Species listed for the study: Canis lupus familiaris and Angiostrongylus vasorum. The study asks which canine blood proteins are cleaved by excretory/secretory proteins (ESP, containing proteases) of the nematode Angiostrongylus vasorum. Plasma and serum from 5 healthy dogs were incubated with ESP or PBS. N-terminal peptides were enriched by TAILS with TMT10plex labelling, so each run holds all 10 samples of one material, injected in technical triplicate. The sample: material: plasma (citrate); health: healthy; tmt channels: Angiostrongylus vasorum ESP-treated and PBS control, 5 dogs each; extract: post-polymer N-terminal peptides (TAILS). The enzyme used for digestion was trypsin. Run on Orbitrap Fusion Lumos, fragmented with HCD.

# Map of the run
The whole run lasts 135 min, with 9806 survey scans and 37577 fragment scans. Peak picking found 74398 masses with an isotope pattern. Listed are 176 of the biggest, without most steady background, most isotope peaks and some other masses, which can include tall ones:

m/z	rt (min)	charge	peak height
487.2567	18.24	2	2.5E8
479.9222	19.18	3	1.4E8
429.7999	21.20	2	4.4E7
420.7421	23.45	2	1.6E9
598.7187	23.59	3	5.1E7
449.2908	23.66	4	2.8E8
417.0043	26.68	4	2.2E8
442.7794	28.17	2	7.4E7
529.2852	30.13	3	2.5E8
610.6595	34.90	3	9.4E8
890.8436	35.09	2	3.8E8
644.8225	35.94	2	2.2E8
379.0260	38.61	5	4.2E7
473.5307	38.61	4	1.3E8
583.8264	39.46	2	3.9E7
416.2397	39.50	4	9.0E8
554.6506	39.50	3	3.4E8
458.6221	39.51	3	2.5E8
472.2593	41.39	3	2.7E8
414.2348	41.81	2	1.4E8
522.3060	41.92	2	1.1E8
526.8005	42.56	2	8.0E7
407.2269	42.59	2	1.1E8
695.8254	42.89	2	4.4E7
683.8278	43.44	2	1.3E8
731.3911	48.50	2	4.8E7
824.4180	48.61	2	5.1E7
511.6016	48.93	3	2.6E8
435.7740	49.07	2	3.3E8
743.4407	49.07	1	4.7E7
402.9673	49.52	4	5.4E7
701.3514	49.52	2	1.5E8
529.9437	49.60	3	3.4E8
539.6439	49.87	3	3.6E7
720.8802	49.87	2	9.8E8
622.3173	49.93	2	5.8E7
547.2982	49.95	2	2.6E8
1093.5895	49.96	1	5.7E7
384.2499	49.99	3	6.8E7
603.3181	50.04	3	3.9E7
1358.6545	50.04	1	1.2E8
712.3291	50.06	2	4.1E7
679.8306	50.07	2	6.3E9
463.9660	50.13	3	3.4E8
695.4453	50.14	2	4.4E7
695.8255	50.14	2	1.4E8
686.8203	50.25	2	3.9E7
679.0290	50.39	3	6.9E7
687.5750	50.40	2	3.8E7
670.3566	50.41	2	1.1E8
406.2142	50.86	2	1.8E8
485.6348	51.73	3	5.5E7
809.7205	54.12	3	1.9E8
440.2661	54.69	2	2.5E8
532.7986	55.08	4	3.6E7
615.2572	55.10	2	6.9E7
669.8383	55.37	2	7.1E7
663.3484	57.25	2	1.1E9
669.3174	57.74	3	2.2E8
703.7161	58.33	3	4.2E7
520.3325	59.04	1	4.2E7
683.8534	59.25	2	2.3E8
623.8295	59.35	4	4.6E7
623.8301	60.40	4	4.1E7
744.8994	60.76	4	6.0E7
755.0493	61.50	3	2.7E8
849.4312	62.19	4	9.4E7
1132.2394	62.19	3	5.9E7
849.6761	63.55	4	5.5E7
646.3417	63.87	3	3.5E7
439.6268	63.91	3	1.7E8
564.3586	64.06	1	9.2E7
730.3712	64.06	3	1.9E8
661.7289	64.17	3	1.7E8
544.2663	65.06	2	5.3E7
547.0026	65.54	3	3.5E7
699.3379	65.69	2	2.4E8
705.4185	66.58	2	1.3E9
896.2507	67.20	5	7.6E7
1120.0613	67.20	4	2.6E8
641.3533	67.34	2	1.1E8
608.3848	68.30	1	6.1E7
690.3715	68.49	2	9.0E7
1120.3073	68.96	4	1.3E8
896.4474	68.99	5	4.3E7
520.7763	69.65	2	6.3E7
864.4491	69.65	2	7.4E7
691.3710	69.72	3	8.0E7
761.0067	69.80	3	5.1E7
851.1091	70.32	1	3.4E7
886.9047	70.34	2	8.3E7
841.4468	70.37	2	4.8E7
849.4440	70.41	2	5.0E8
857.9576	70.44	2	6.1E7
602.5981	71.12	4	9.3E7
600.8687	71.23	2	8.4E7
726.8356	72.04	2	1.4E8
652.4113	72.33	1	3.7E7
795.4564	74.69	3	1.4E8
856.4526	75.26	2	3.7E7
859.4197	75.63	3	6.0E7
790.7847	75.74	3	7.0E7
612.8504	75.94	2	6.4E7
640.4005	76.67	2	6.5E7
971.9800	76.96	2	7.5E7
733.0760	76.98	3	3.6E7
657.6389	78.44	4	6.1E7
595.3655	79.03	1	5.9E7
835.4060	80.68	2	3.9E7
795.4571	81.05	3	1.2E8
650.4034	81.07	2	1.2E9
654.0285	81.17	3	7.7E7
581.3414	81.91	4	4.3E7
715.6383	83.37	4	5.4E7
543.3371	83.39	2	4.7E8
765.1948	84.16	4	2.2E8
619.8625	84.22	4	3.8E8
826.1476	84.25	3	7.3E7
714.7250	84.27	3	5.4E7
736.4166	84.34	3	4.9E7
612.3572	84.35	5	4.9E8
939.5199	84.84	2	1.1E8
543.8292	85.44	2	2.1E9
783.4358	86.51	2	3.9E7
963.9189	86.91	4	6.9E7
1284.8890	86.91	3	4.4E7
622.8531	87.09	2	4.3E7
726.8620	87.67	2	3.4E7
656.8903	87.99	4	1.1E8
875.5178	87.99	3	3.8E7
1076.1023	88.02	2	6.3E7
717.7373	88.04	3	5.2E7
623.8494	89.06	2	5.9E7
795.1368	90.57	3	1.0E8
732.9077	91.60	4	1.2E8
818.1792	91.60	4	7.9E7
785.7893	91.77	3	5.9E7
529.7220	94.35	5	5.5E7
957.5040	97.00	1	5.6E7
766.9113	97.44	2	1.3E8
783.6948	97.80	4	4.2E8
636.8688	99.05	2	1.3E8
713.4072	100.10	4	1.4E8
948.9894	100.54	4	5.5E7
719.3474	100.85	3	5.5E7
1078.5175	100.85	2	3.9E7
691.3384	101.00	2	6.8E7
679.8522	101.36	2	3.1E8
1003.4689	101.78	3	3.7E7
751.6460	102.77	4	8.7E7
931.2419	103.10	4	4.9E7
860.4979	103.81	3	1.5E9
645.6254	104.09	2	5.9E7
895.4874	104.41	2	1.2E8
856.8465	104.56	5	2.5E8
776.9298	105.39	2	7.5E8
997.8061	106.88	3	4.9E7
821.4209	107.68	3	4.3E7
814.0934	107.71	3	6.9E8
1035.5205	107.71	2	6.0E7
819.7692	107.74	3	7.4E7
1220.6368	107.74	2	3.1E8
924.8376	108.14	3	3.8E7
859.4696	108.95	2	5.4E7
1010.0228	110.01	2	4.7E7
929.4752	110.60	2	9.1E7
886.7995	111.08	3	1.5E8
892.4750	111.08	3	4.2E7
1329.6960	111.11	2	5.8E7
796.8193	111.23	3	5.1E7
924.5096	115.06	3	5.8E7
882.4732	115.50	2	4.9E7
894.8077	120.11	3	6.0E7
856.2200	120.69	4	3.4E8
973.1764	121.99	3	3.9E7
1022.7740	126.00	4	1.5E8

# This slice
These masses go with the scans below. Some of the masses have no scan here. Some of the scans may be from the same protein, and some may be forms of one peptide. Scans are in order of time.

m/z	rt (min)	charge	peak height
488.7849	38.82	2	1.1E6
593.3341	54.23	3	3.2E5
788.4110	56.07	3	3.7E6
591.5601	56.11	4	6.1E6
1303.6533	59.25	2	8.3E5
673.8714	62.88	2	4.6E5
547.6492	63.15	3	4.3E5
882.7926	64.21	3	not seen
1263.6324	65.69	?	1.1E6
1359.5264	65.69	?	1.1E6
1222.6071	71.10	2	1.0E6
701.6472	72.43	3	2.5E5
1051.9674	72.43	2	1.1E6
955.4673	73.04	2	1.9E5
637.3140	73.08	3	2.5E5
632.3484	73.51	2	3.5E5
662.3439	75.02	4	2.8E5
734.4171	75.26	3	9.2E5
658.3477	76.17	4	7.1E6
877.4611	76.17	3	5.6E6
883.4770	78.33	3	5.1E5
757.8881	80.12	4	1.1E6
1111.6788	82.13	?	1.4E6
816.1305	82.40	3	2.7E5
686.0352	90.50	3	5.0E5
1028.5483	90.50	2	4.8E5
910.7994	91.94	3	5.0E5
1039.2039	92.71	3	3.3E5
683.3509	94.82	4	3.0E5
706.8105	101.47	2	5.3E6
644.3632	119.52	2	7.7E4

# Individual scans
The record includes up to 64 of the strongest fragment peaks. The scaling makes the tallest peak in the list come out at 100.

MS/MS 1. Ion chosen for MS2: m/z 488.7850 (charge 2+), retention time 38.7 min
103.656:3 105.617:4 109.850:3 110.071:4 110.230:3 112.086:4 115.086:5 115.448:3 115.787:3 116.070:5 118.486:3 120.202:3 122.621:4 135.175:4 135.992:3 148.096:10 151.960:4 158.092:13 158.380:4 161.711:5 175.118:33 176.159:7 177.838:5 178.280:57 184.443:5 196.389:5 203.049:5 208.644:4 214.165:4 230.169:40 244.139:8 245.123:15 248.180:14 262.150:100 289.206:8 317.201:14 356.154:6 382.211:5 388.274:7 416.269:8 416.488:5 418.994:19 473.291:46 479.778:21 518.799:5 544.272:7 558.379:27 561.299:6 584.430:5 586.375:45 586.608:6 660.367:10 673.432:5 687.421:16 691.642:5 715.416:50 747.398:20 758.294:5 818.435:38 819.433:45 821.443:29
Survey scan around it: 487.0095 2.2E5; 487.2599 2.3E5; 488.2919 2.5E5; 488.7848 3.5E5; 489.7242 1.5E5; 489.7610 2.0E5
Match: [TMT6plex]-SVGLESR (prob. 0.98)
Protein: Adiponectin D (ADIPOQ, A0A0B4J198, Canis lupus)
Peak assignments: immonium R-NH3 = 112.086, y1-NH3 = 158.092, y1 = 175.118, intact tag = 230.169, y2-H2O = 244.139, y2-NH3 = 245.123, y2 = 262.150, a1 = 289.206, b1 = 317.201, a2 = 388.274, b2 = 416.269, b3 = 473.291, p-H2O 2+ = 479.778, y5-NH3 = 544.272, a4 = 558.379, y5 = 561.299, b4 = 586.375, y6 = 660.367, a5 = 687.421, b5 = 715.416

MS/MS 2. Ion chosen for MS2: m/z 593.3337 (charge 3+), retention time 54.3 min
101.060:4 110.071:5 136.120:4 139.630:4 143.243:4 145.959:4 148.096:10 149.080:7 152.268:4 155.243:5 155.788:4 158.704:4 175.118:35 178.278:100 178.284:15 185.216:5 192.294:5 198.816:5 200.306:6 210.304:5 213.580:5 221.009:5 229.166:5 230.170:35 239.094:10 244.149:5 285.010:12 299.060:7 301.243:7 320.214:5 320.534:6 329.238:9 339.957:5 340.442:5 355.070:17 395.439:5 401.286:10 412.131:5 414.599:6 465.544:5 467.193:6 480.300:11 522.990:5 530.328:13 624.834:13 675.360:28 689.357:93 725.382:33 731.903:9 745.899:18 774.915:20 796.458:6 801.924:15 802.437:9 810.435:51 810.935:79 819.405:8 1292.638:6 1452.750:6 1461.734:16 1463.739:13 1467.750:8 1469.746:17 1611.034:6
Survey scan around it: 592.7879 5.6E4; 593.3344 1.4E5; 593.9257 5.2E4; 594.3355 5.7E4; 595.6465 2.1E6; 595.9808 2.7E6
Match: [TMT6plex]-VSGK[TMT6plex]EC[Carbamidomethyl]EEIIR (prob. 0.98)
Protein: Fibrinogen beta chain (FGB, A0A8C0SGZ1, Canis lupus)
Peak assignments: y1 = 175.118, intact tag = 230.170, a1 = 301.243, b1 = 329.238, y3 = 401.286, b5 2+ = 480.300, y4 = 530.328, b7 2+ = 624.834, b8 2+ = 689.357, y10 2+ = 725.382, b9 2+ = 745.899, b10 2+ = 802.437, y6 = 819.405

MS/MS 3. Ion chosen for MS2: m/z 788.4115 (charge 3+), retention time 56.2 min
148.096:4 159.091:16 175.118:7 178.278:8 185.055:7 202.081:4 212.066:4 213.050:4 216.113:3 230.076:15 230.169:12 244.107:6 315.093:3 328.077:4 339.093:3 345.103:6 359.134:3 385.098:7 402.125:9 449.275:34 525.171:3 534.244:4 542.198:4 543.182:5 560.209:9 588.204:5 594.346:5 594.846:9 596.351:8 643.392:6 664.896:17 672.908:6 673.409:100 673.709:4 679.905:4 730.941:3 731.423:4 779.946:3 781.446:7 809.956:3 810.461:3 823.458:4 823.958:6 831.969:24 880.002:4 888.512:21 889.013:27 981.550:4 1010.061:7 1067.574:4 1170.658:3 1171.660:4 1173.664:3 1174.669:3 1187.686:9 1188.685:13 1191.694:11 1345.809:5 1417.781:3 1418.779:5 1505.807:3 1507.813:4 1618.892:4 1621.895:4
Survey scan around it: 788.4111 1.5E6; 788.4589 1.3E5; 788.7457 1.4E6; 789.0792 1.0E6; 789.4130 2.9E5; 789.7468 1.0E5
Match: DNDGWITTDPK[TMT6plex]K[TMT6plex]QC[Carbamidomethyl]AR (prob. 0.99)
Protein: Fibrinogen beta chain (FGB, A0A8C0SGZ1, Canis lupus)
Peak assignments: immonium W = 159.091, y1 = 175.118, a2 = 202.081, b2-H2O = 212.066, b2-NH3 = 213.050, internal GW-CO = 216.113, b2 = 230.076, intact tag = 230.169, internal GW = 244.107, b3-NH3 = 328.077, b3 = 345.103, internal DGW = 359.134, b4-NH3 = 385.098, b4 = 402.125, y4 = 534.244, a5 = 560.209, b5 = 588.204, y7-NH3 2+ = 664.896, y7 2+ = 673.409, y13 3+ = 673.709, y9 2+ = 781.446, y10-NH3 2+ = 823.458, y10-NH3 2+ 13C = 823.958, y10 2+ = 831.969, y11-NH3 2+ = 880.002, y11 2+ = 888.512, y11 2+ 13C = 889.013, y12 2+ = 981.550, y13 2+ = 1010.061, y14 2+ = 1067.574, y7 = 1345.809

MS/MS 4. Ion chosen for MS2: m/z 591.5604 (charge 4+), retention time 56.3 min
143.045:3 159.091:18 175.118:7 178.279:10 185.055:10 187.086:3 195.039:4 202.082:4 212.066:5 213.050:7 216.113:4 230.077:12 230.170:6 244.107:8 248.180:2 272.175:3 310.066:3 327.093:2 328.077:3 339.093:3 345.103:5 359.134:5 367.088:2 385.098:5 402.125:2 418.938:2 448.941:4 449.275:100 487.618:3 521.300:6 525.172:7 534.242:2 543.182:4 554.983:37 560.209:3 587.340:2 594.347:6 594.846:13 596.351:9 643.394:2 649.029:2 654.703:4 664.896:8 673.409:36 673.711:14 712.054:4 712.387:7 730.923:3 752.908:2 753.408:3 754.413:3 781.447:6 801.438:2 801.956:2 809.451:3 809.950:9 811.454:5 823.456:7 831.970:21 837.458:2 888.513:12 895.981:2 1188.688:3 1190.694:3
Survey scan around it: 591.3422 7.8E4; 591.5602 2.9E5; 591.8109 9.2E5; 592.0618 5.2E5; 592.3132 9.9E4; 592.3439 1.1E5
Same neutral mass as scan 3, in a different charge state and at about the same time. Recurring here: that scan's b4, y1, y4, y7 2+, y9 2+, y10 2+, y11 2+ and y13 3+.
Match: DNDGWITTDPK[TMT6plex]K[TMT6plex]QC[Carbamidomethyl]AR (prob. 0.99)
Protein: Fibrinogen beta chain (FGB, A0A8C0SGZ1, Canis lupus)
Peak assignments: immonium W = 159.091, y1 = 175.118, a2 = 202.082, b2-H2O = 212.066, b2-NH3 = 213.050, internal GW-CO = 216.113, b2 = 230.077, intact tag = 230.170, internal GW = 244.107, b3-H2O = 327.093, b3-NH3 = 328.077, b3 = 345.103, internal DGW = 359.134, b4-NH3 = 385.098, b4 = 402.125, y7 3+ = 449.275, y8 3+ = 487.618, y9 3+ = 521.300, y4 = 534.242, y10 3+ = 554.983, y12 3+ = 654.703, y7-NH3 2+ = 664.896, y7 2+ = 673.409, y13 3+ = 673.711, y14 3+ = 712.054, y14 3+ 13C = 712.387, y8 2+ = 730.923, y9 2+ = 781.447, y10-NH3 2+ = 823.456, y10 2+ = 831.970, y11 2+ = 888.513

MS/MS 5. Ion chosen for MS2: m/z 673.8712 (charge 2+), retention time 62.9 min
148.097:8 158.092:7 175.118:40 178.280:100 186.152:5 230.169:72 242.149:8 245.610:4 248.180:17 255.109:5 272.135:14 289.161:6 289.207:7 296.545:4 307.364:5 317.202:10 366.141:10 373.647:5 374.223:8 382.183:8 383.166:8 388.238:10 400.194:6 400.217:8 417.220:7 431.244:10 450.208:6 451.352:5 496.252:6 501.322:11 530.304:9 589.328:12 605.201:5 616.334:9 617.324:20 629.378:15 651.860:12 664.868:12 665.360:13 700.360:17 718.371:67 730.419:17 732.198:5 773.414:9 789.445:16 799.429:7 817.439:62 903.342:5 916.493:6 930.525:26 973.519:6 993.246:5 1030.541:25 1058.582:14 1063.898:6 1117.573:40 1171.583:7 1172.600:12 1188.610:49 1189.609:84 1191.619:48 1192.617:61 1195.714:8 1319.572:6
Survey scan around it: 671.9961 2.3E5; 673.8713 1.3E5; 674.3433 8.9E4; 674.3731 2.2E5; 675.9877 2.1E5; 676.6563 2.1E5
Match: [TMT6plex]-SGGWTVIQNR (prob. 0.99)
Protein: Fibrinogen beta chain (FGB, A0A8C0SGZ1, Canis lupus)
Peak assignments: y1-NH3 = 158.092, y1 = 175.118, intact tag = 230.169, y2-NH3 = 272.135, y2 = 289.161, a1 = 289.207, b1 = 317.202, b2 = 374.223, y3-NH3 = 400.194, y3 = 417.220, b3 = 431.244, y4 = 530.304, a4 = 589.328, b4 = 617.324, y5 = 629.378, p-H2O 2+ = 664.868, p-NH3 2+ = 665.360, b5-H2O = 700.360, b5 = 718.371, y6 = 730.419, a6 = 789.445, b6-H2O = 799.429, b6 = 817.439, y7 = 916.493, b7 = 930.525, y8 = 973.519, y9 = 1030.541, b8 = 1058.582

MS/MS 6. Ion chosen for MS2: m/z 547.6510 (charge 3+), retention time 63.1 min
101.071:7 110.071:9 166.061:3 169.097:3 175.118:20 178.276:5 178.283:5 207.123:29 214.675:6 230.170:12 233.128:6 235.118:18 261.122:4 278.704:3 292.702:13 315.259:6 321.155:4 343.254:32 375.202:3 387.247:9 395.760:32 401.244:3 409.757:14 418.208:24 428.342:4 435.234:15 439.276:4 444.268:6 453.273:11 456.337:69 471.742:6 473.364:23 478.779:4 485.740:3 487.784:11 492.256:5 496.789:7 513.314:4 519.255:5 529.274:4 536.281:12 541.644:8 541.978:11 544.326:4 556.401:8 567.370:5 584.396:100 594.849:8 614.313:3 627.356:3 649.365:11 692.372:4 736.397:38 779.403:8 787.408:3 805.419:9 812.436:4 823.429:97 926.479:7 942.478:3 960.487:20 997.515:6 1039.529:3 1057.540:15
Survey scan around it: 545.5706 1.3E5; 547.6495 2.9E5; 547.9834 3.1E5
Match: [TMT6plex]-LIQPHSSITPYR (prob. 0.99)
Protein: Fibrinogen beta chain (FGB, A0A8C0SGZ1, Canis lupus)
Peak assignments: immonium Q = 101.071, immonium H = 110.071, y1 = 175.118, internal PH-CO = 207.123, intact tag = 230.170, internal PY-CO = 233.128, internal PH = 235.118, internal PY = 261.122, a1 = 315.259, y2-NH3 = 321.155, b1 = 343.254, b5-NH3 2+ = 401.244, b5 2+ = 409.757, y3-NH3 = 418.208, a2 = 428.342, y3 = 435.234, b6-H2O 2+ = 444.268, b6 2+ = 453.273, b2 = 456.337, y8-H2O 2+ = 471.742, b7-H2O 2+ = 487.784, b7 2+ = 496.789, y4-NH3 = 519.255, y9 2+ = 529.274, y4 = 536.281, p-H2O 3+ = 541.644, p-H2O 3+ 13C = 541.978, b8-H2O 2+ = 544.326, a3 = 556.401, b3-NH3 = 567.370, b3 = 584.396, b9-H2O 2+ = 594.849, y5 = 649.365, y6 = 736.397, y7-H2O = 805.419, y7 = 823.429, y8-H2O = 942.478, y8 = 960.487, y9-H2O = 1039.529, y9 = 1057.540

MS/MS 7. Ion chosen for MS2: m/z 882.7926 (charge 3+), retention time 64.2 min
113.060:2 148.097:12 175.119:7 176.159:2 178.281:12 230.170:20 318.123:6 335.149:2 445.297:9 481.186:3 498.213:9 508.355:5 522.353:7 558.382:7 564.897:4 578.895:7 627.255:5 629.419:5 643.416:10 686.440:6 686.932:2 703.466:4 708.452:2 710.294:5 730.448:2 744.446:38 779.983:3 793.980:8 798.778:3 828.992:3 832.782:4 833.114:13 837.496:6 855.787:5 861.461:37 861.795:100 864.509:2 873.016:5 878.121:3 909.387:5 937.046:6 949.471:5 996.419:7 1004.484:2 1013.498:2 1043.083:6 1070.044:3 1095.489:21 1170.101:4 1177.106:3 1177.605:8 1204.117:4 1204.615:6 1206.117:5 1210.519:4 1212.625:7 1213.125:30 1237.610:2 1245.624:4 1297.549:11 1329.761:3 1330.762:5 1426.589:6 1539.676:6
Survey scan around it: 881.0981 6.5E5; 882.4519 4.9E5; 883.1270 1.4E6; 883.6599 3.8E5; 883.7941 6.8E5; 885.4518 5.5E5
Match: SK[TMT6plex]IQK[TMT6plex]LESDVSAQM[Oxidation]EYC[Carbamidomethyl]R (prob. 0.99)
Protein: Fibrinogen beta chain (FGB, A0A8C0SGZ1, Canis lupus)
Peak assignments: y1 = 175.119, intact tag = 230.170, y2-NH3 = 318.123, y2 = 335.149, b2 = 445.297, y3-NH3 = 481.186, y3 = 498.213, b5 2+ = 522.353, b3 = 558.382, b6 2+ = 578.895, y4 = 627.255, b7 2+ = 643.416, b4 = 686.440, b8 2+ = 686.932, y5-CH4SO = 710.294, b9 2+ = 744.446, b10 2+ = 793.980, b11 2+ = 837.496, p-CH4SO 3+ = 861.461, p-CH4SO 3+ 13C = 861.795, b12-NH3 2+ = 864.509, b12 2+ = 873.016, y7-CH4SO = 909.387, b13 2+ = 937.046, y8-CH4SO = 996.419, y9-CH4SO = 1095.489, y10-CH4SO = 1210.519, y11-CH4SO = 1297.549, y12-CH4SO = 1426.589, y13-CH4SO = 1539.676

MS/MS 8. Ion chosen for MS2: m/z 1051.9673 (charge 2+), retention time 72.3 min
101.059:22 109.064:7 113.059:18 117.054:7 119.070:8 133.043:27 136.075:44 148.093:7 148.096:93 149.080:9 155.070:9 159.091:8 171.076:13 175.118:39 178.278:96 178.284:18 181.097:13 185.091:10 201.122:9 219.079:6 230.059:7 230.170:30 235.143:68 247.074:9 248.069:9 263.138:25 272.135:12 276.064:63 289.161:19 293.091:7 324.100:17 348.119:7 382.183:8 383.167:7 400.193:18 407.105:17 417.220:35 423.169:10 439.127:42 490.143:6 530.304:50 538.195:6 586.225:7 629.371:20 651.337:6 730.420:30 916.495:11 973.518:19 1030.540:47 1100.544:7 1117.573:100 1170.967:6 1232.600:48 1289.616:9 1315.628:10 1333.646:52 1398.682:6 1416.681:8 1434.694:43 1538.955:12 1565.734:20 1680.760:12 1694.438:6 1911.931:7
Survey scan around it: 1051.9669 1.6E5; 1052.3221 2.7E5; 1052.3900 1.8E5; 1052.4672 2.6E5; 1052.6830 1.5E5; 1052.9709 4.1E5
Against scan 5, this peptide measures about 756.19 Da heavier. Recurring here: scan 5's y2, y3, y4, y5, y6, y7, y8 and y9.
Match: VYC[Carbamidomethyl]DMTTDSGGWTVIQNR (prob. 0.99)
Protein: Fibrinogen beta chain (FGB, A0A8C0SGZ1, Canis lupus)
Peak assignments: immonium C(cam) = 133.043, immonium Y = 136.075, immonium W = 159.091, y1 = 175.118, internal TV = 201.122, internal DM-CO = 219.079, a2 = 235.143, internal DM = 247.074, internal C[Carbamidomethyl]D-CO = 248.069, b2 = 263.138, y2-NH3 = 272.135, internal C[Carbamidomethyl]D = 276.064, y2 = 289.161, internal YC[Carbamidomethyl] = 324.100, internal DMT = 348.119, y3-NH3 = 400.193, internal C[Carbamidomethyl]DM = 407.105, y3 = 417.220, b3 = 423.169, internal YC[Carbamidomethyl]D = 439.127, y4 = 530.304, b4 = 538.195, y5 = 629.371, y6 = 730.420, y7 = 916.495, y8 = 973.518, y9 = 1030.540, y10-NH3 = 1100.544, y10 = 1117.573, y11 = 1232.600, y12-H2O = 1315.628, y12 = 1333.646, y13-H2O = 1416.681, y13 = 1434.694, y14 = 1565.734, y15 = 1680.760

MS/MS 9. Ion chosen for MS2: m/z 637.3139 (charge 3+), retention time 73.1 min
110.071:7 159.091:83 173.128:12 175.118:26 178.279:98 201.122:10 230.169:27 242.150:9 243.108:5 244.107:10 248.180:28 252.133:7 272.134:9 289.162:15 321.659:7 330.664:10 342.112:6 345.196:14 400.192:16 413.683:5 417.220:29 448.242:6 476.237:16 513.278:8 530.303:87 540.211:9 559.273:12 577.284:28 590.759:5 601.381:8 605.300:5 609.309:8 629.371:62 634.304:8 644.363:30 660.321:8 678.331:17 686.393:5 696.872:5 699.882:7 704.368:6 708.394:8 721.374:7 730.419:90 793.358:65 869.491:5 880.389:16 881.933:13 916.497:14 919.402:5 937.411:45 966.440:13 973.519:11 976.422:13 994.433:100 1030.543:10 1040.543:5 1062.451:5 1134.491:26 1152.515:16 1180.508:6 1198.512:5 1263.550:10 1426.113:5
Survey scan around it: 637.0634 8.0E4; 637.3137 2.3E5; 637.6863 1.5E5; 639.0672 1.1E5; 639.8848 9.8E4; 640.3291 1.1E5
Against scan 8, the neutral mass is about 193.00 Da lighter. The peaks in common include scan 8's y2, y3, y4, y5, y6, y7, y8 and y9. Moved by the same mass: that scan's b4 to 345.196 (b1 here).
Match: [TMT6plex]-DMTTDSGGWTVIQNR (prob. 0.99)
Protein: Fibrinogen beta chain (FGB, A0A8C0SGZ1, Canis lupus)
Peak assignments: immonium W = 159.091, internal TV-CO = 173.128, y1 = 175.118, internal TV = 201.122, intact tag = 230.169, internal IQ = 242.150, internal QN = 243.108, internal GW = 244.107, y2-NH3 = 272.134, y2 = 289.162, b1 = 345.196, y3-NH3 = 400.192, y3 = 417.220, a2 = 448.242, b2 = 476.237, y4-NH3 = 513.278, y4 = 530.303, b3-H2O = 559.273, b3 = 577.284, y5 = 629.371, b4-H2O = 660.321, b4 = 678.331, y6 = 730.419, b5 = 793.358, b6 = 880.389, y7 = 916.497, b7-H2O = 919.402, b7 = 937.411, a8 = 966.440, y8 = 973.519, b8-H2O = 976.422, b8 = 994.433, y9 = 1030.543, a9 = 1152.515, b9 = 1180.508, b10-H2O = 1263.550

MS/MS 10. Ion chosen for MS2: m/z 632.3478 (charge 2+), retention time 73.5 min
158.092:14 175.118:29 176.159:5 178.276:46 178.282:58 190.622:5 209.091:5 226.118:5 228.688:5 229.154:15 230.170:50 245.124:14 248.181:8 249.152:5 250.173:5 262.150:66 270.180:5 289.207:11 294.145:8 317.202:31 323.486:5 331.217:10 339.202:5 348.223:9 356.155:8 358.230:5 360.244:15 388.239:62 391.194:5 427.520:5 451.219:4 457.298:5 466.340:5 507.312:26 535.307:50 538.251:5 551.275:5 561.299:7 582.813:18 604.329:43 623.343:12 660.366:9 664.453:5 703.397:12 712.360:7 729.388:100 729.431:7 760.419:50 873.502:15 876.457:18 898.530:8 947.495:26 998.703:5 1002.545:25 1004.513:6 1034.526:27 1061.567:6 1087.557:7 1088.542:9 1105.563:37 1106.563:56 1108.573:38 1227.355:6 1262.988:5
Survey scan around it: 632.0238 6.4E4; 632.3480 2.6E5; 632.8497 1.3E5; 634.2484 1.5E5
Against scan 1, this peptide measures about 287.13 Da heavier. Shared peaks include scan 1's b1, y1, y2, y5 and y6. Shifted by that mass: scan 1's b2 to 703.397 (b5 here), b3 to 760.419 (b6 here), b4 to 873.502 (b7 here), b5 to 1002.545 (b8 here).
Match: [TMT6plex]-SAFS[Dehydrated]VGLESR (prob. 0.90)
Protein: Adiponectin D (ADIPOQ, A0A0B4J198, Canis lupus)
Peak assignments: y1-NH3 = 158.092, y1 = 175.118, internal S[Dehydrated]VG = 226.118, intact tag = 230.170, y2-NH3 = 245.124, y2 = 262.150, internal VGL = 270.180, a1 = 289.207, b1 = 317.202, internal S[Dehydrated]VGL = 339.202, a2 = 360.244, b2 = 388.239, y3 = 391.194, a3 = 507.312, b3 = 535.307, y5 = 561.299, b4 = 604.329, p-H2O 2+ = 623.343, y6 = 660.366, b5 = 703.397, y7-NH3 = 712.360, y7 = 729.388, b6 = 760.419, b7 = 873.502, y8 = 876.457, y9 = 947.495, b8 = 1002.545

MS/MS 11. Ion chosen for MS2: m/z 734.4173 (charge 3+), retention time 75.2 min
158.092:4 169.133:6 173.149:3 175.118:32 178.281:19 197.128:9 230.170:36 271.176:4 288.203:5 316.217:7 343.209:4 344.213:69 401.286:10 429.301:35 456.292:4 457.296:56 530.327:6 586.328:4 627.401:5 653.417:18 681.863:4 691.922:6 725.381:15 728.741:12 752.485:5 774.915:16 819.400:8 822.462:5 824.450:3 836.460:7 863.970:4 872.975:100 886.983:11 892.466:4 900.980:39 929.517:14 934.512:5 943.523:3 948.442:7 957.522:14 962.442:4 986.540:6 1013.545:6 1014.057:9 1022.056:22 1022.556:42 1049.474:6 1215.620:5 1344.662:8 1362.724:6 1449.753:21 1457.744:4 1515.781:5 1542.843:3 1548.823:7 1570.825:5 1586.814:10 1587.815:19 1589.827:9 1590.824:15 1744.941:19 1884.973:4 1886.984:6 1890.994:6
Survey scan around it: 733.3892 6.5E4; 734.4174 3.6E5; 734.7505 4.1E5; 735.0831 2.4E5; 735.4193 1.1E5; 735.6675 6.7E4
Compared with scan 2, the neutral mass is about 423.25 Da heavier. Recurring here: that scan's y1, y3, y4, y6 and y10 2+. Shifted by that mass, divided by the ion's charge: scan 2's b1 to 752.485 (b5 here), b5 2+ to 691.922 (b9 2+ here), b7 2+ to 836.460 (b11 2+ here), b8 2+ to 900.980 (b12 2+ here), b9 2+ to 957.522 (b13 2+ here).
Match: [TMT6plex]-NIPVVSGK[TMT6plex]EC[Carbamidomethyl]EEIIR (prob. 0.99)
Protein: Fibrinogen beta chain (FGB, A0A8C0SGZ1, Canis lupus)
Peak assignments: y1-NH3 = 158.092, internal PV-CO = 169.133, y1 = 175.118, internal PV = 197.128, intact tag = 230.170, y2-NH3 = 271.176, y2 = 288.203, a1 = 316.217, b1 = 344.213, y3 = 401.286, a2 = 429.301, b2 = 457.296, y4 = 530.327, b8 2+ = 627.401, b4 = 653.417, y9 2+ = 681.863, b9 2+ = 691.922, y10 2+ = 725.381, p-NH3 3+ = 728.741, b5 = 752.485, y11 2+ = 774.915, y6 = 819.400, y12 2+ = 824.450, b11 2+ = 836.460, y13-H2O 2+ = 863.970, y13 2+ = 872.975, b12-NH3 2+ = 892.466, b12 2+ = 900.980, y14 2+ = 929.517, y7 = 948.442, b13 2+ = 957.522, b14 2+ = 1014.057, y9 = 1362.724, y10 = 1449.753, y11 = 1548.823, y13 = 1744.941

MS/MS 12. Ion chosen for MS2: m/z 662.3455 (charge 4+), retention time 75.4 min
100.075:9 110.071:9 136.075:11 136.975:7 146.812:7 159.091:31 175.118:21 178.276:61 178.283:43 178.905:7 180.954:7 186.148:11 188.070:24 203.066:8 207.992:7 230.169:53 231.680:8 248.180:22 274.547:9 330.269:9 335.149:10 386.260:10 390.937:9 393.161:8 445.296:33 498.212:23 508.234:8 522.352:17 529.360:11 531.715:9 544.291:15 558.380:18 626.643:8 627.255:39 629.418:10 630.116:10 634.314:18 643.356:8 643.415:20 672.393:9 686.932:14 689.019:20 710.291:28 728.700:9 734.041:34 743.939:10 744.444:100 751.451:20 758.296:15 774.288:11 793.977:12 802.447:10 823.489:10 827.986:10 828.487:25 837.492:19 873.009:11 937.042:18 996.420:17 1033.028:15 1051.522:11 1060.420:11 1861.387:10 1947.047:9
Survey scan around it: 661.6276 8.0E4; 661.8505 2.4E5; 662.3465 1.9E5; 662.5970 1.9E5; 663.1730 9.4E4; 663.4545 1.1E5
The same neutral mass as scan 7, at another charge, but 11 min later. Recurring here: scan 7's b10 2+, b11 2+, b12 2+, b13 2+, y1, y2, y3 and y4.
Match: SK[TMT6plex]IQK[TMT6plex]LESDVSAQM[Oxidation]EYC[Carbamidomethyl]R (prob. 0.99)
Protein: Fibrinogen beta chain (FGB, A0A8C0SGZ1, Canis lupus)
Peak assignments: immonium Y = 136.075, y1 = 175.118, intact tag = 230.169, y2 = 335.149, b6 3+ = 386.260, b2 = 445.296, y3 = 498.212, b5 2+ = 522.352, b3 = 558.380, y4 = 627.255, b7 2+ = 643.415, b8 2+ = 686.932, y5-CH4SO = 710.291, b9 2+ = 744.444, y5 = 774.288, b10 2+ = 793.977, b11-H2O 2+ = 828.487, b11 2+ = 837.492, b12 2+ = 873.009, b13 2+ = 937.042, y8-CH4SO = 996.420, y8 = 1060.420

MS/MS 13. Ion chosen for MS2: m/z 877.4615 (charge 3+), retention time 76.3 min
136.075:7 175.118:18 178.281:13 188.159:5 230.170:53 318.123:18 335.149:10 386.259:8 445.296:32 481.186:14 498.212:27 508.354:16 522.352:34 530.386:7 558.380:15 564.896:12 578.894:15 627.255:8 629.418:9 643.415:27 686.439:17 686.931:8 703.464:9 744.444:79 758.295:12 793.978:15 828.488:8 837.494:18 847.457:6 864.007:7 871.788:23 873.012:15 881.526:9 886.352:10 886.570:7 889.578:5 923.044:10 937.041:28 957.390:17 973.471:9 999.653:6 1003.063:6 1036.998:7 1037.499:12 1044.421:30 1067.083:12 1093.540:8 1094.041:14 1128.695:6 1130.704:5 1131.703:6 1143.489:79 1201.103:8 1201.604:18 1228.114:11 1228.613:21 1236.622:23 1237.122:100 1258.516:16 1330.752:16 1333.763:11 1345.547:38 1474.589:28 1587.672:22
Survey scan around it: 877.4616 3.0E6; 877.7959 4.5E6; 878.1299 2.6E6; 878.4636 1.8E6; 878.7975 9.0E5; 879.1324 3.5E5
Against scan 12, this peptide measures about 15.99 Da lighter. Shared peaks include that scan's b10 2+, b11 2+, b12 2+, b13 2+, y1, y2, y3 and y4. Moved by the same mass: that scan's y5 to 758.295, y8 to 1044.421.
Match: SK[TMT6plex]IQK[TMT6plex]LESDVSAQMEYC[Carbamidomethyl]R (prob. 0.90) or K[TMT6plex]SIQK[TMT6plex]LESDVSAQMEYC[Carbamidomethyl]R (prob. 0.10)
The order of two neighbouring residues is in doubt.
Protein: Fibrinogen beta chain (FGB, A0A8C0SGZ1, Canis lupus)
Peak assignments under the best match: immonium Y = 136.075, y1 = 175.118, intact tag = 230.170, y2-NH3 = 318.123, y2 = 335.149, b2 = 445.296, y3-NH3 = 481.186, y3 = 498.212, b5 2+ = 522.352, a3 = 530.386, b3 = 558.380, b6 2+ = 578.894, y4 = 627.255, b7 2+ = 643.415, b4 = 686.439, b8 2+ = 686.931, b9 2+ = 744.444, y5 = 758.295, b10 2+ = 793.978, b11-H2O 2+ = 828.488, b11 2+ = 837.494, b12-H2O 2+ = 864.007, p-NH3 3+ = 871.788, b12 2+ = 873.012, y6 = 886.352, b13 2+ = 937.041, y7 = 957.390, y15 2+ = 1036.998, y15 2+ 13C = 1037.499, y8 = 1044.421, b15 2+ = 1067.083, y16 2+ = 1093.540, y16 2+ 13C = 1094.041, y9 = 1143.489, y10 = 1258.516, y11 = 1345.547, y12 = 1474.589, y13 = 1587.672

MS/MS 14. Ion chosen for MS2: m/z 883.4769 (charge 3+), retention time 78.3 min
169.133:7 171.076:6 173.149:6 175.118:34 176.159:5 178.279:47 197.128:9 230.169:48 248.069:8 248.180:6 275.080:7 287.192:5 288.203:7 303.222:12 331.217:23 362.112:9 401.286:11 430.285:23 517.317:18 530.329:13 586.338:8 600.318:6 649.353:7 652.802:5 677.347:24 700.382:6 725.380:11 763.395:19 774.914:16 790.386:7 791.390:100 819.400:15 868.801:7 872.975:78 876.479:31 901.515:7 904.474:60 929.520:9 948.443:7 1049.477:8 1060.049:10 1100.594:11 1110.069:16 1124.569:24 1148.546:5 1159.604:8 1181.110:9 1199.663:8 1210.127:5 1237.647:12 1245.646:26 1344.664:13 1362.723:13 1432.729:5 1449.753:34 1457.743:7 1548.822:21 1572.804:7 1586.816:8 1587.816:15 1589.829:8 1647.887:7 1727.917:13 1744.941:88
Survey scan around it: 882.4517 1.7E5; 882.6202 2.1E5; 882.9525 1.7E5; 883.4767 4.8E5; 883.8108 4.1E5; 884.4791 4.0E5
Against scan 11, the neutral mass is about 447.18 Da heavier. Recurring here: scan 11's y9, y10, y10 2+, y11, y11 2+, y13, y13 2+ and y14 2+. Moved by the same mass, divided by the ion's charge: scan 11's b1 to 791.390 (b5 here), b2 to 904.474 (b6 here), b4 to 1100.594 (b8 here), b5 to 1199.663 (b9 here), b11 2+ to 1060.049 (b15 2+ here).
Match: [TMT6plex]-TVSC[Carbamidomethyl]NIPVVSGK[TMT6plex]EC[Carbamidomethyl]EEIIR (prob. 0.99)
Protein: Fibrinogen beta chain (FGB, A0A8C0SGZ1, Canis lupus)
Peak assignments: internal PV-CO = 169.133, y1 = 175.118, internal PV = 197.128, intact tag = 230.169, internal SC[Carbamidomethyl] = 248.069, internal C[Carbamidomethyl]N = 275.080, y2 = 288.203, a1 = 303.222, b1 = 331.217, internal SC[Carbamidomethyl]N = 362.112, y3 = 401.286, b2 = 430.285, b3 = 517.317, y4 = 530.329, a4 = 649.353, b4 = 677.347, y10 2+ = 725.380, a5 = 763.395, y11 2+ = 774.914, b5 = 791.390, y6 = 819.400, y13 2+ = 872.975, a6 = 876.479, b6 = 904.474, y14 2+ = 929.520, y7 = 948.443, b15 2+ = 1060.049, b8 = 1100.594, y17 2+ = 1110.069, b16 2+ = 1124.569, y18 2+ = 1159.604, b17 2+ = 1181.110, b9 = 1199.663, b18 2+ = 1237.647, y9 = 1362.723, y10-NH3 = 1432.729, y10 = 1449.753, y11 = 1548.822, y12 = 1647.887, y13-NH3 = 1727.917, y13 = 1744.941

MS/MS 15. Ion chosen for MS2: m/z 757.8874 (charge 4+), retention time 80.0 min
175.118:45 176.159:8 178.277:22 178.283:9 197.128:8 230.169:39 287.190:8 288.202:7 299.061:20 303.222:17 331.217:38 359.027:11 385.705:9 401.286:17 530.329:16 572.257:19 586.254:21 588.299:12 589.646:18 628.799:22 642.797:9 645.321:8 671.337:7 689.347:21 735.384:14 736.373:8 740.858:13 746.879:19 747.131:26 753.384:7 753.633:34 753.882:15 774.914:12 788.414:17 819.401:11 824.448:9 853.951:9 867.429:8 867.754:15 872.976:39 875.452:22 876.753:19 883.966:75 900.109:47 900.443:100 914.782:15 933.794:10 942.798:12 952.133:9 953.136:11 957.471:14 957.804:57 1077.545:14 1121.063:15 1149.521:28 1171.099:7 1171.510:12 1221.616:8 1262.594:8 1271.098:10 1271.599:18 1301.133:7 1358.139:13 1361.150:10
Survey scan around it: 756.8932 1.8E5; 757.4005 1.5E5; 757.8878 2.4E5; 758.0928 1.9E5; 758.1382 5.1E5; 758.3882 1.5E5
Against scan 14, this peptide measures about 380.11 Da heavier. Recurring here: that scan's b1, y1, y2, y3, y4 and y6.
Match: [TMT6plex]-TPC[Carbamidomethyl]TVSC[Carbamidomethyl]NIPVVSGK[TMT6plex]EC[Carbamidomethyl]EEIIR, carrying a sodium ion in place of a proton (+21.982 Da) at an undetermined site (prob. 0.90)
Protein: Fibrinogen beta chain (FGB, A0A8C0SGZ1, Canis lupus)
Peak assignments: y1 = 175.118, internal PV = 197.128, intact tag = 230.169, y2 = 288.202, a1 = 303.222, b1 = 331.217, y3 = 401.286, y4 = 530.329, b3 = 588.299, y13 3+ = 589.646, b4-H2O = 671.337, b4 = 689.347, y10 2+ = 736.373, p-H2O 4+ = 753.384, p-NH3 4+ = 753.633, p-NH3 4+ 13C = 753.882, b5 = 788.414, y6 = 819.401, y20 3+ = 867.754, b6 = 875.452, y13 2+ = 883.966, y21 3+ = 900.109, y21 3+ 13C = 900.443, y16 2+ = 1077.545, y17 2+ = 1121.063, b8 = 1149.521, b9 = 1262.594, y20 2+ = 1301.133

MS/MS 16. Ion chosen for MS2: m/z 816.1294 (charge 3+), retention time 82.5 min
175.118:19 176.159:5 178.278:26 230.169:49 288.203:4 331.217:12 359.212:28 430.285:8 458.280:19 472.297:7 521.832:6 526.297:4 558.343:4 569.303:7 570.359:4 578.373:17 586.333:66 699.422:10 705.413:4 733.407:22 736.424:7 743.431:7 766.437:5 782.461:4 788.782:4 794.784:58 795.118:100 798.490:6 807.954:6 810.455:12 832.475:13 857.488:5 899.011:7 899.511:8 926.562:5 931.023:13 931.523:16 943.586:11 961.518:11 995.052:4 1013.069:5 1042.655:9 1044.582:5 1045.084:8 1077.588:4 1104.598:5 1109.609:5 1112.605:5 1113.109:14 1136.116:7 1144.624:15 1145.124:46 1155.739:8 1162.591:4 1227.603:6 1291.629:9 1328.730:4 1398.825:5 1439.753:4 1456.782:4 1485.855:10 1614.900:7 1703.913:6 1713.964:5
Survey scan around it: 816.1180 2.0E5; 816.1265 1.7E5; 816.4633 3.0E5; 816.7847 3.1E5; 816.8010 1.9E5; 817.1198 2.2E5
Match: [TMT6plex]-EVQFVESGGELVK[TMT6plex]PGGSLR (prob. 0.75) or another sequence or form (prob. 0.25)
Peak assignments: y1 = 175.118, intact tag = 230.169, y2 = 288.203, a1 = 331.217, b1 = 359.212, a2 = 430.285, b2 = 458.280, y7 2+ = 472.297, y8 2+ = 521.832, a3 = 558.343, y9 2+ = 578.373, b3 = 586.333, a4 = 705.413, b4 = 733.407, y13 2+ = 743.431, y14 2+ = 807.954, p-NH3 3+ = 810.455, b5 = 832.475, y15 2+ = 857.488, y7-NH3 = 926.562, b13 2+ = 931.023, b13 2+ 13C = 931.523, y7 = 943.586, b6 = 961.518, y17 2+ = 995.052, y8 = 1042.655, y18 2+ = 1044.582, y18 2+ 13C = 1045.084, y9 = 1155.739, b9 = 1162.591, b10 = 1291.629, y12 = 1398.825, y13 = 1485.855, y14 = 1614.900, y15 = 1713.964

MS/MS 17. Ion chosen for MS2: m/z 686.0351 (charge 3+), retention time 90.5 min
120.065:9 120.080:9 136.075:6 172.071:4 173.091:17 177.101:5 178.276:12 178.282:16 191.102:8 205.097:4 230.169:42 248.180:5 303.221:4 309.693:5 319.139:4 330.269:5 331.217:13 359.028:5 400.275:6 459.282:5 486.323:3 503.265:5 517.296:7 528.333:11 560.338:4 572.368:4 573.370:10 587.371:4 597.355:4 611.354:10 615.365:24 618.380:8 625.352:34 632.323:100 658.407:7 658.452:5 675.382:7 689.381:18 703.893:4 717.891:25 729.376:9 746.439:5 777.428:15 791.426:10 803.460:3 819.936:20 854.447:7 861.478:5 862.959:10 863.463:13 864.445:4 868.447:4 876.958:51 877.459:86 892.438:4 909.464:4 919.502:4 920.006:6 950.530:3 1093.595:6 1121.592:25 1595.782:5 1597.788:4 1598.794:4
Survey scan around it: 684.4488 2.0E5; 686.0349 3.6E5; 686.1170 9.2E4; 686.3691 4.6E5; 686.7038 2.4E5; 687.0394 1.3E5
Match: [TMT6plex]-TWDPYK[TMT6plex]QGFGNIAT (prob. 0.99)
Protein: Fibrinogen beta chain (FGB, A0A8C0SGZ1, Canis lupus)
Peak assignments: y1 = 120.065, immonium F = 120.080, immonium Y = 136.075, internal GN = 172.071, y2-H2O = 173.091, internal GF-CO = 177.101, y2 = 191.102, internal GF = 205.097, intact tag = 230.169, a1 = 303.221, internal FGN = 319.139, b1 = 331.217, internal K[TMT6plex]Q = 486.323, b2 = 517.296, internal PYK[TMT6plex] = 618.380, b6 2+ = 625.352, b3 = 632.323, b7 2+ = 689.381, b8 2+ = 717.891, b4 = 729.376, internal PYK[TMT6plex]Q = 746.439, b9 2+ = 791.426, internal PYK[TMT6plex]QG = 803.460, b10 2+ = 819.936, a5 = 864.445, b11-NH3 2+ = 868.447, b11 2+ = 876.958, b11 2+ 13C = 877.459, b5 = 892.438, internal PYK[TMT6plex]QGF = 950.530

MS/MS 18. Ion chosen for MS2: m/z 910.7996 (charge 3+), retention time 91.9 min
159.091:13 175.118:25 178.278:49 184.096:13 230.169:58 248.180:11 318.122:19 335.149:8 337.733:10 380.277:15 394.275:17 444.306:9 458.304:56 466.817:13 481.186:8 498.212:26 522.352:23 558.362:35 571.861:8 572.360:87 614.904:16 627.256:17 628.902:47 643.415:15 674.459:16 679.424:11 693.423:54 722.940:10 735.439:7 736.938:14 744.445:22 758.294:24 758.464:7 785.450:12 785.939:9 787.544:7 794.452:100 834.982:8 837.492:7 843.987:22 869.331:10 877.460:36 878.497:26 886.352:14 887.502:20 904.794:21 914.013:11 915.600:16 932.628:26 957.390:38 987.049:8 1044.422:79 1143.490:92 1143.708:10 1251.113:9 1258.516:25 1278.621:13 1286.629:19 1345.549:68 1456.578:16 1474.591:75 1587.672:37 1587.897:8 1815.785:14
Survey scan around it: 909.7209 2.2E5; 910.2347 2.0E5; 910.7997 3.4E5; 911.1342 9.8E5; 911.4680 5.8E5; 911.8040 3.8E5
Compared with scan 13, this peptide measures about 100.01 Da heavier. The peaks in common include scan 13's y6, y7, y8, y9, y10, y11, y12 and y13. Moved by the same mass, divided by the ion's charge: that scan's b5 2+ to 572.360, b6 2+ to 628.902, b7 2+ to 693.423, b8 2+ to 736.938, b9 2+ to 794.452.
Match: [TMT6plex]-SK[TMT6plex]IQK[Succinyl]LESDVSAQMEYC[Carbamidomethyl]R (prob. 0.90)
Protein: Fibrinogen beta chain (FGB, A0A8C0SGZ1, Canis lupus)
Peak assignments: y1 = 175.118, intact tag = 230.169, y2-NH3 = 318.122, y2 = 335.149, b2 2+ = 337.733, b3 2+ = 394.275, b4 2+ = 458.304, y3-NH3 = 481.186, y3 = 498.212, b5 2+ = 572.360, y4 = 627.256, b6 2+ = 628.902, b2 = 674.459, b7 2+ = 693.423, b8 2+ = 736.938, y5 = 758.294, b9-H2O 2+ = 785.450, b9-NH3 2+ = 785.939, b3 = 787.544, b9 2+ = 794.452, b10-H2O 2+ = 834.982, b10 2+ = 843.987, y6-NH3 = 869.331, b11-H2O 2+ = 878.497, y6 = 886.352, b11 2+ = 887.502, p-H2O 3+ = 904.794, b12-H2O 2+ = 914.013, b4 = 915.600, y7 = 957.390, b13 2+ = 987.049, y8 = 1044.422, y9 = 1143.490, b5 = 1143.708, y10 = 1258.516, y11 = 1345.549, y12-H2O = 1456.578, y12 = 1474.591, y13 = 1587.672, b9 = 1587.897, y14 = 1815.785

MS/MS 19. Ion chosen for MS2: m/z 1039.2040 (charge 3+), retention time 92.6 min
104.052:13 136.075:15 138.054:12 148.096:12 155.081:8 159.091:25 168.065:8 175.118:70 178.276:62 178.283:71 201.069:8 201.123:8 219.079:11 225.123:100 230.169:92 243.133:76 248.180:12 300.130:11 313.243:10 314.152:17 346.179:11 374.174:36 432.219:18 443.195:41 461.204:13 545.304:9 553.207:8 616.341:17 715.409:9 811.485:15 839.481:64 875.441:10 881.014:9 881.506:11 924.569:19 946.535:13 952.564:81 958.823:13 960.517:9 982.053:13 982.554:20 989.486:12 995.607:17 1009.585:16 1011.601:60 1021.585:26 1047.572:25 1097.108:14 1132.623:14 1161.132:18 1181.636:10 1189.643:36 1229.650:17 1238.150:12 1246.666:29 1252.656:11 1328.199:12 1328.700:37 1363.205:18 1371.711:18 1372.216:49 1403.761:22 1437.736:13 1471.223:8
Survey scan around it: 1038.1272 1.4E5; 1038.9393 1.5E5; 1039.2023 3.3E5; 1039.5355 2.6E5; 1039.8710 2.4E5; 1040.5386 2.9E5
Match: [Acetyl]-SIMSYNGGAVMAMK[TMT6plex]GK[TMT6plex]NC[Carbamidomethyl]VAIAADR (prob. 0.99)
Protein: Proteasome subunit beta (PSMB3, A0A8C0M3N7, Canis lupus)
Peak assignments: immonium M = 104.052, immonium Y = 136.075, y1 = 175.118, internal MS-H2O = 201.069, internal MS = 219.079, b2-H2O = 225.123, intact tag = 230.169, b2 = 243.133, internal NGGA = 300.130, a3 = 346.179, b3 = 374.174, y4 = 432.219, b4-H2O = 443.195, b4 = 461.204, y5 = 545.304, y6 = 616.341, y7 = 715.409, y8 = 875.441, y12 2+ = 881.014, y13 2+ = 946.535, y14 2+ = 982.053, y14 2+ 13C = 982.554, y9 = 989.486, y15 2+ = 1047.572, y16 2+ = 1097.108, y17 2+ = 1132.623, y18 2+ = 1161.132, y19 2+ = 1189.643, y20-NH3 2+ = 1238.150, y20 2+ = 1246.666, y21 2+ = 1328.199, y21 2+ 13C = 1328.700, y22-NH3 2+ = 1363.205, y22 2+ = 1371.711, y22 2+ 13C = 1372.216, y11 = 1403.761

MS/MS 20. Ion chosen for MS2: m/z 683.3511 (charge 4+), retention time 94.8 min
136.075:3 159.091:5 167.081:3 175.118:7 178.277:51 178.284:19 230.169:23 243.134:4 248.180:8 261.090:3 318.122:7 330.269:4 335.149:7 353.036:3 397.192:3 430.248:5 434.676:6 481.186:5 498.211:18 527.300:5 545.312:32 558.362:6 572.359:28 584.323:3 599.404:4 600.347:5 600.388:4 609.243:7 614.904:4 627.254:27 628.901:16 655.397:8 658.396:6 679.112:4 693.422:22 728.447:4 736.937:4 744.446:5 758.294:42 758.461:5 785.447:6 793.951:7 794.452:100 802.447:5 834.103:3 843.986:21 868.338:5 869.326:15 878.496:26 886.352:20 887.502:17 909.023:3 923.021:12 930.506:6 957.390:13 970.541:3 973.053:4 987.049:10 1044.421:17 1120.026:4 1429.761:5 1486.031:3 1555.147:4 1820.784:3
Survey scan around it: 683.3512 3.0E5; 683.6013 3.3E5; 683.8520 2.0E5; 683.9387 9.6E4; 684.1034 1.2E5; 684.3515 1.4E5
Same neutral mass as scan 18, in a different charge state, but 3 min later. A modification may sit on another residue here, which would move the fragments between the two sites. Recurring here: scan 18's y1, y2, y3, y4, y5, y6, y7 and y8.
Match: [TMT6plex]-SK[Succinyl]IQK[TMT6plex]LESDVSAQMEYC[Carbamidomethyl]R (prob. 0.85) or another sequence or form (prob. 0.15)
Protein: Fibrinogen beta chain (FGB, A0A8C0SGZ1, Canis lupus)
Peak assignments: immonium Y = 136.075, y1 = 175.118, intact tag = 230.169, internal LE = 243.134, internal ME = 261.090, y2-NH3 = 318.122, y2 = 335.149, y6-H2O 2+ = 434.676, y3-NH3 = 481.186, y3 = 498.211, b2-H2O = 527.300, b2 = 545.312, b5 2+ = 572.359, internal IQK[TMT6plex] = 599.404, internal K[TMT6plex]LE = 600.388, y4-H2O = 609.243, y4 = 627.254, b6 2+ = 628.901, b3 = 658.396, b7 2+ = 693.422, internal QK[TMT6plex]LE = 728.447, b8 2+ = 736.937, y5 = 758.294, b9-H2O 2+ = 785.447, b9 2+ = 794.452, b10 2+ = 843.986, y6-H2O = 868.338, y6-NH3 = 869.326, b11-H2O 2+ = 878.496, y6 = 886.352, b11 2+ = 887.502, b12 2+ = 923.021, y7 = 957.390, b13 2+ = 987.049, y8 = 1044.421

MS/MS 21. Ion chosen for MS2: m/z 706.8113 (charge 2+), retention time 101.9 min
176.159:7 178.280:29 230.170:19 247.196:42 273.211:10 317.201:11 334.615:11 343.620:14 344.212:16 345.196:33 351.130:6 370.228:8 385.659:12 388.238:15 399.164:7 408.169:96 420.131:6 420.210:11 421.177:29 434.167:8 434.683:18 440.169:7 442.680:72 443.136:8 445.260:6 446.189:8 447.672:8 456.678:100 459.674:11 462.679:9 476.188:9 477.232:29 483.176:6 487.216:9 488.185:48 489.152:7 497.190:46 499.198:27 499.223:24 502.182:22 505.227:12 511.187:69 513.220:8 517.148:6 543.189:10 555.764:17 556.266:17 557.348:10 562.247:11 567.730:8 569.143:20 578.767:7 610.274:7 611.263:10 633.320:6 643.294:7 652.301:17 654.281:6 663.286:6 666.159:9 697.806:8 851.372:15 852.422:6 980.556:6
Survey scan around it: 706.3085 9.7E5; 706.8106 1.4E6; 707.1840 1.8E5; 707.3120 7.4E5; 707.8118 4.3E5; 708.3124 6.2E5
Match: unknown

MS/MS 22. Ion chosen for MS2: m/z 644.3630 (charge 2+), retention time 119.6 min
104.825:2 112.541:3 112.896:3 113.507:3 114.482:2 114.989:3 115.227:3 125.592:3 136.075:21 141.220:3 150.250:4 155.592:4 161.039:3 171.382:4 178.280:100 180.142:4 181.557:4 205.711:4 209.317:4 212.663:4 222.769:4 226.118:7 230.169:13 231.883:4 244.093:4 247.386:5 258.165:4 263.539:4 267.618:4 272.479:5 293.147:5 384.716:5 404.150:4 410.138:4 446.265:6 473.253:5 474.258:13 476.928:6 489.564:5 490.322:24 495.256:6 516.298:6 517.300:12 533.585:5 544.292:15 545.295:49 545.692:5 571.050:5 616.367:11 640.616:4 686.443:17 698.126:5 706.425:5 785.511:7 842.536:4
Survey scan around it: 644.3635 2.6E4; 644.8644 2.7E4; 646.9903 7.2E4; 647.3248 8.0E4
Match: [TMT6plex]-LFPVVGTYY (prob. 0.45) or another sequence or form (prob. 0.55)
Protein: Apolipoprotein F (APOF, A0A8C0N4T5, Canis lupus), if the peptide is right
Peak assignments: immonium Y = 136.075, intact tag = 230.169, b2 = 490.322, b4 = 686.443, b5 = 785.511, b6 = 842.536

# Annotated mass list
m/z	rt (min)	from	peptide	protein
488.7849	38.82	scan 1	[TMT6plex]-SVGLESR	ADIPOQ
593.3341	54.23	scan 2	[TMT6plex]-VSGK[TMT6plex]EC[Carbamidomethyl]EEIIR	FGB
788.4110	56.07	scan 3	DNDGWITTDPK[TMT6plex]K[TMT6plex]QC[Carbamidomethyl]AR	FGB
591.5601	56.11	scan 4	DNDGWITTDPK[TMT6plex]K[TMT6plex]QC[Carbamidomethyl]AR	FGB
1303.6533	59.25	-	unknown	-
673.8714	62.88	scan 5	[TMT6plex]-SGGWTVIQNR	FGB
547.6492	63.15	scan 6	[TMT6plex]-LIQPHSSITPYR	FGB
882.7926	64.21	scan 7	SK[TMT6plex]IQK[TMT6plex]LESDVSAQM[Oxidation]EYC[Carbamidomethyl]R	FGB
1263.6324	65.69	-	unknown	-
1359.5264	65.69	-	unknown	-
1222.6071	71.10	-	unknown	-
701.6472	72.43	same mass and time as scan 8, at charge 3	VYC[Carbamidomethyl]DMTTDSGGWTVIQNR	FGB
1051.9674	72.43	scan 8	VYC[Carbamidomethyl]DMTTDSGGWTVIQNR	FGB
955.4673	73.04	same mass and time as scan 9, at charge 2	[TMT6plex]-DMTTDSGGWTVIQNR	FGB
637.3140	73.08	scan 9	[TMT6plex]-DMTTDSGGWTVIQNR	FGB
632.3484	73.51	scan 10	[TMT6plex]-SAFS[Dehydrated]VGLESR	ADIPOQ
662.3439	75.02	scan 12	SK[TMT6plex]IQK[TMT6plex]LESDVSAQM[Oxidation]EYC[Carbamidomethyl]R	FGB
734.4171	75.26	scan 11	[TMT6plex]-NIPVVSGK[TMT6plex]EC[Carbamidomethyl]EEIIR	FGB
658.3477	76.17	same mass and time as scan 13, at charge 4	SK[TMT6plex]IQK[TMT6plex]LESDVSAQMEYC[Carbamidomethyl]R	FGB
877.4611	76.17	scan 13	SK[TMT6plex]IQK[TMT6plex]LESDVSAQMEYC[Carbamidomethyl]R	FGB
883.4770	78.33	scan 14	[TMT6plex]-TVSC[Carbamidomethyl]NIPVVSGK[TMT6plex]EC[Carbamidomethyl]EEIIR	FGB
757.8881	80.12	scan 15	[TMT6plex]-TPC[Carbamidomethyl]TVSC[Carbamidomethyl]NIPVVSGK[TMT6plex]EC[Carbamidomethyl]EEIIR and a sodium ion in place of a proton (+21.982 Da), position not fixed by the fragments	FGB
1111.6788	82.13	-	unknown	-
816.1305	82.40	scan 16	[TMT6plex]-EVQFVESGGELVK[TMT6plex]PGGSLR (uncertain)	-
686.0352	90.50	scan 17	[TMT6plex]-TWDPYK[TMT6plex]QGFGNIAT	FGB
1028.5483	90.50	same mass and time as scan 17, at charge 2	[TMT6plex]-TWDPYK[TMT6plex]QGFGNIAT	FGB
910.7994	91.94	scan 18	[TMT6plex]-SK[TMT6plex]IQK[Succinyl]LESDVSAQMEYC[Carbamidomethyl]R	FGB
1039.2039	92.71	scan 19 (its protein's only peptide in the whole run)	[Acetyl]-SIMSYNGGAVMAMK[TMT6plex]GK[TMT6plex]NC[Carbamidomethyl]VAIAADR	PSMB3 (rests on one peptide)
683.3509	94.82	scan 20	[TMT6plex]-SK[Succinyl]IQK[TMT6plex]LESDVSAQMEYC[Carbamidomethyl]R	FGB
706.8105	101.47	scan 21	unknown	-
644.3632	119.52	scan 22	[TMT6plex]-LFPVVGTYY (only a guess)	APOF, if the peptide is right

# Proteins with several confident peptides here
- Scans 1 and 10: 2 peptides of Adiponectin D (ADIPOQ, A0A0B4J198, Canis lupus). These scans cover residues 122-131 of its 253 residues.
- Scans 2, 3, 4, 5, 6, 7, 8, 9, 11, 12, 13, 14, 15, 17, 18 and 20: 11 peptides of Fibrinogen beta chain (FGB, A0A8C0SGZ1, Canis lupus). These scans cover residues 211-250, 260-289, 299-312 and 415-430 of its 495 residues.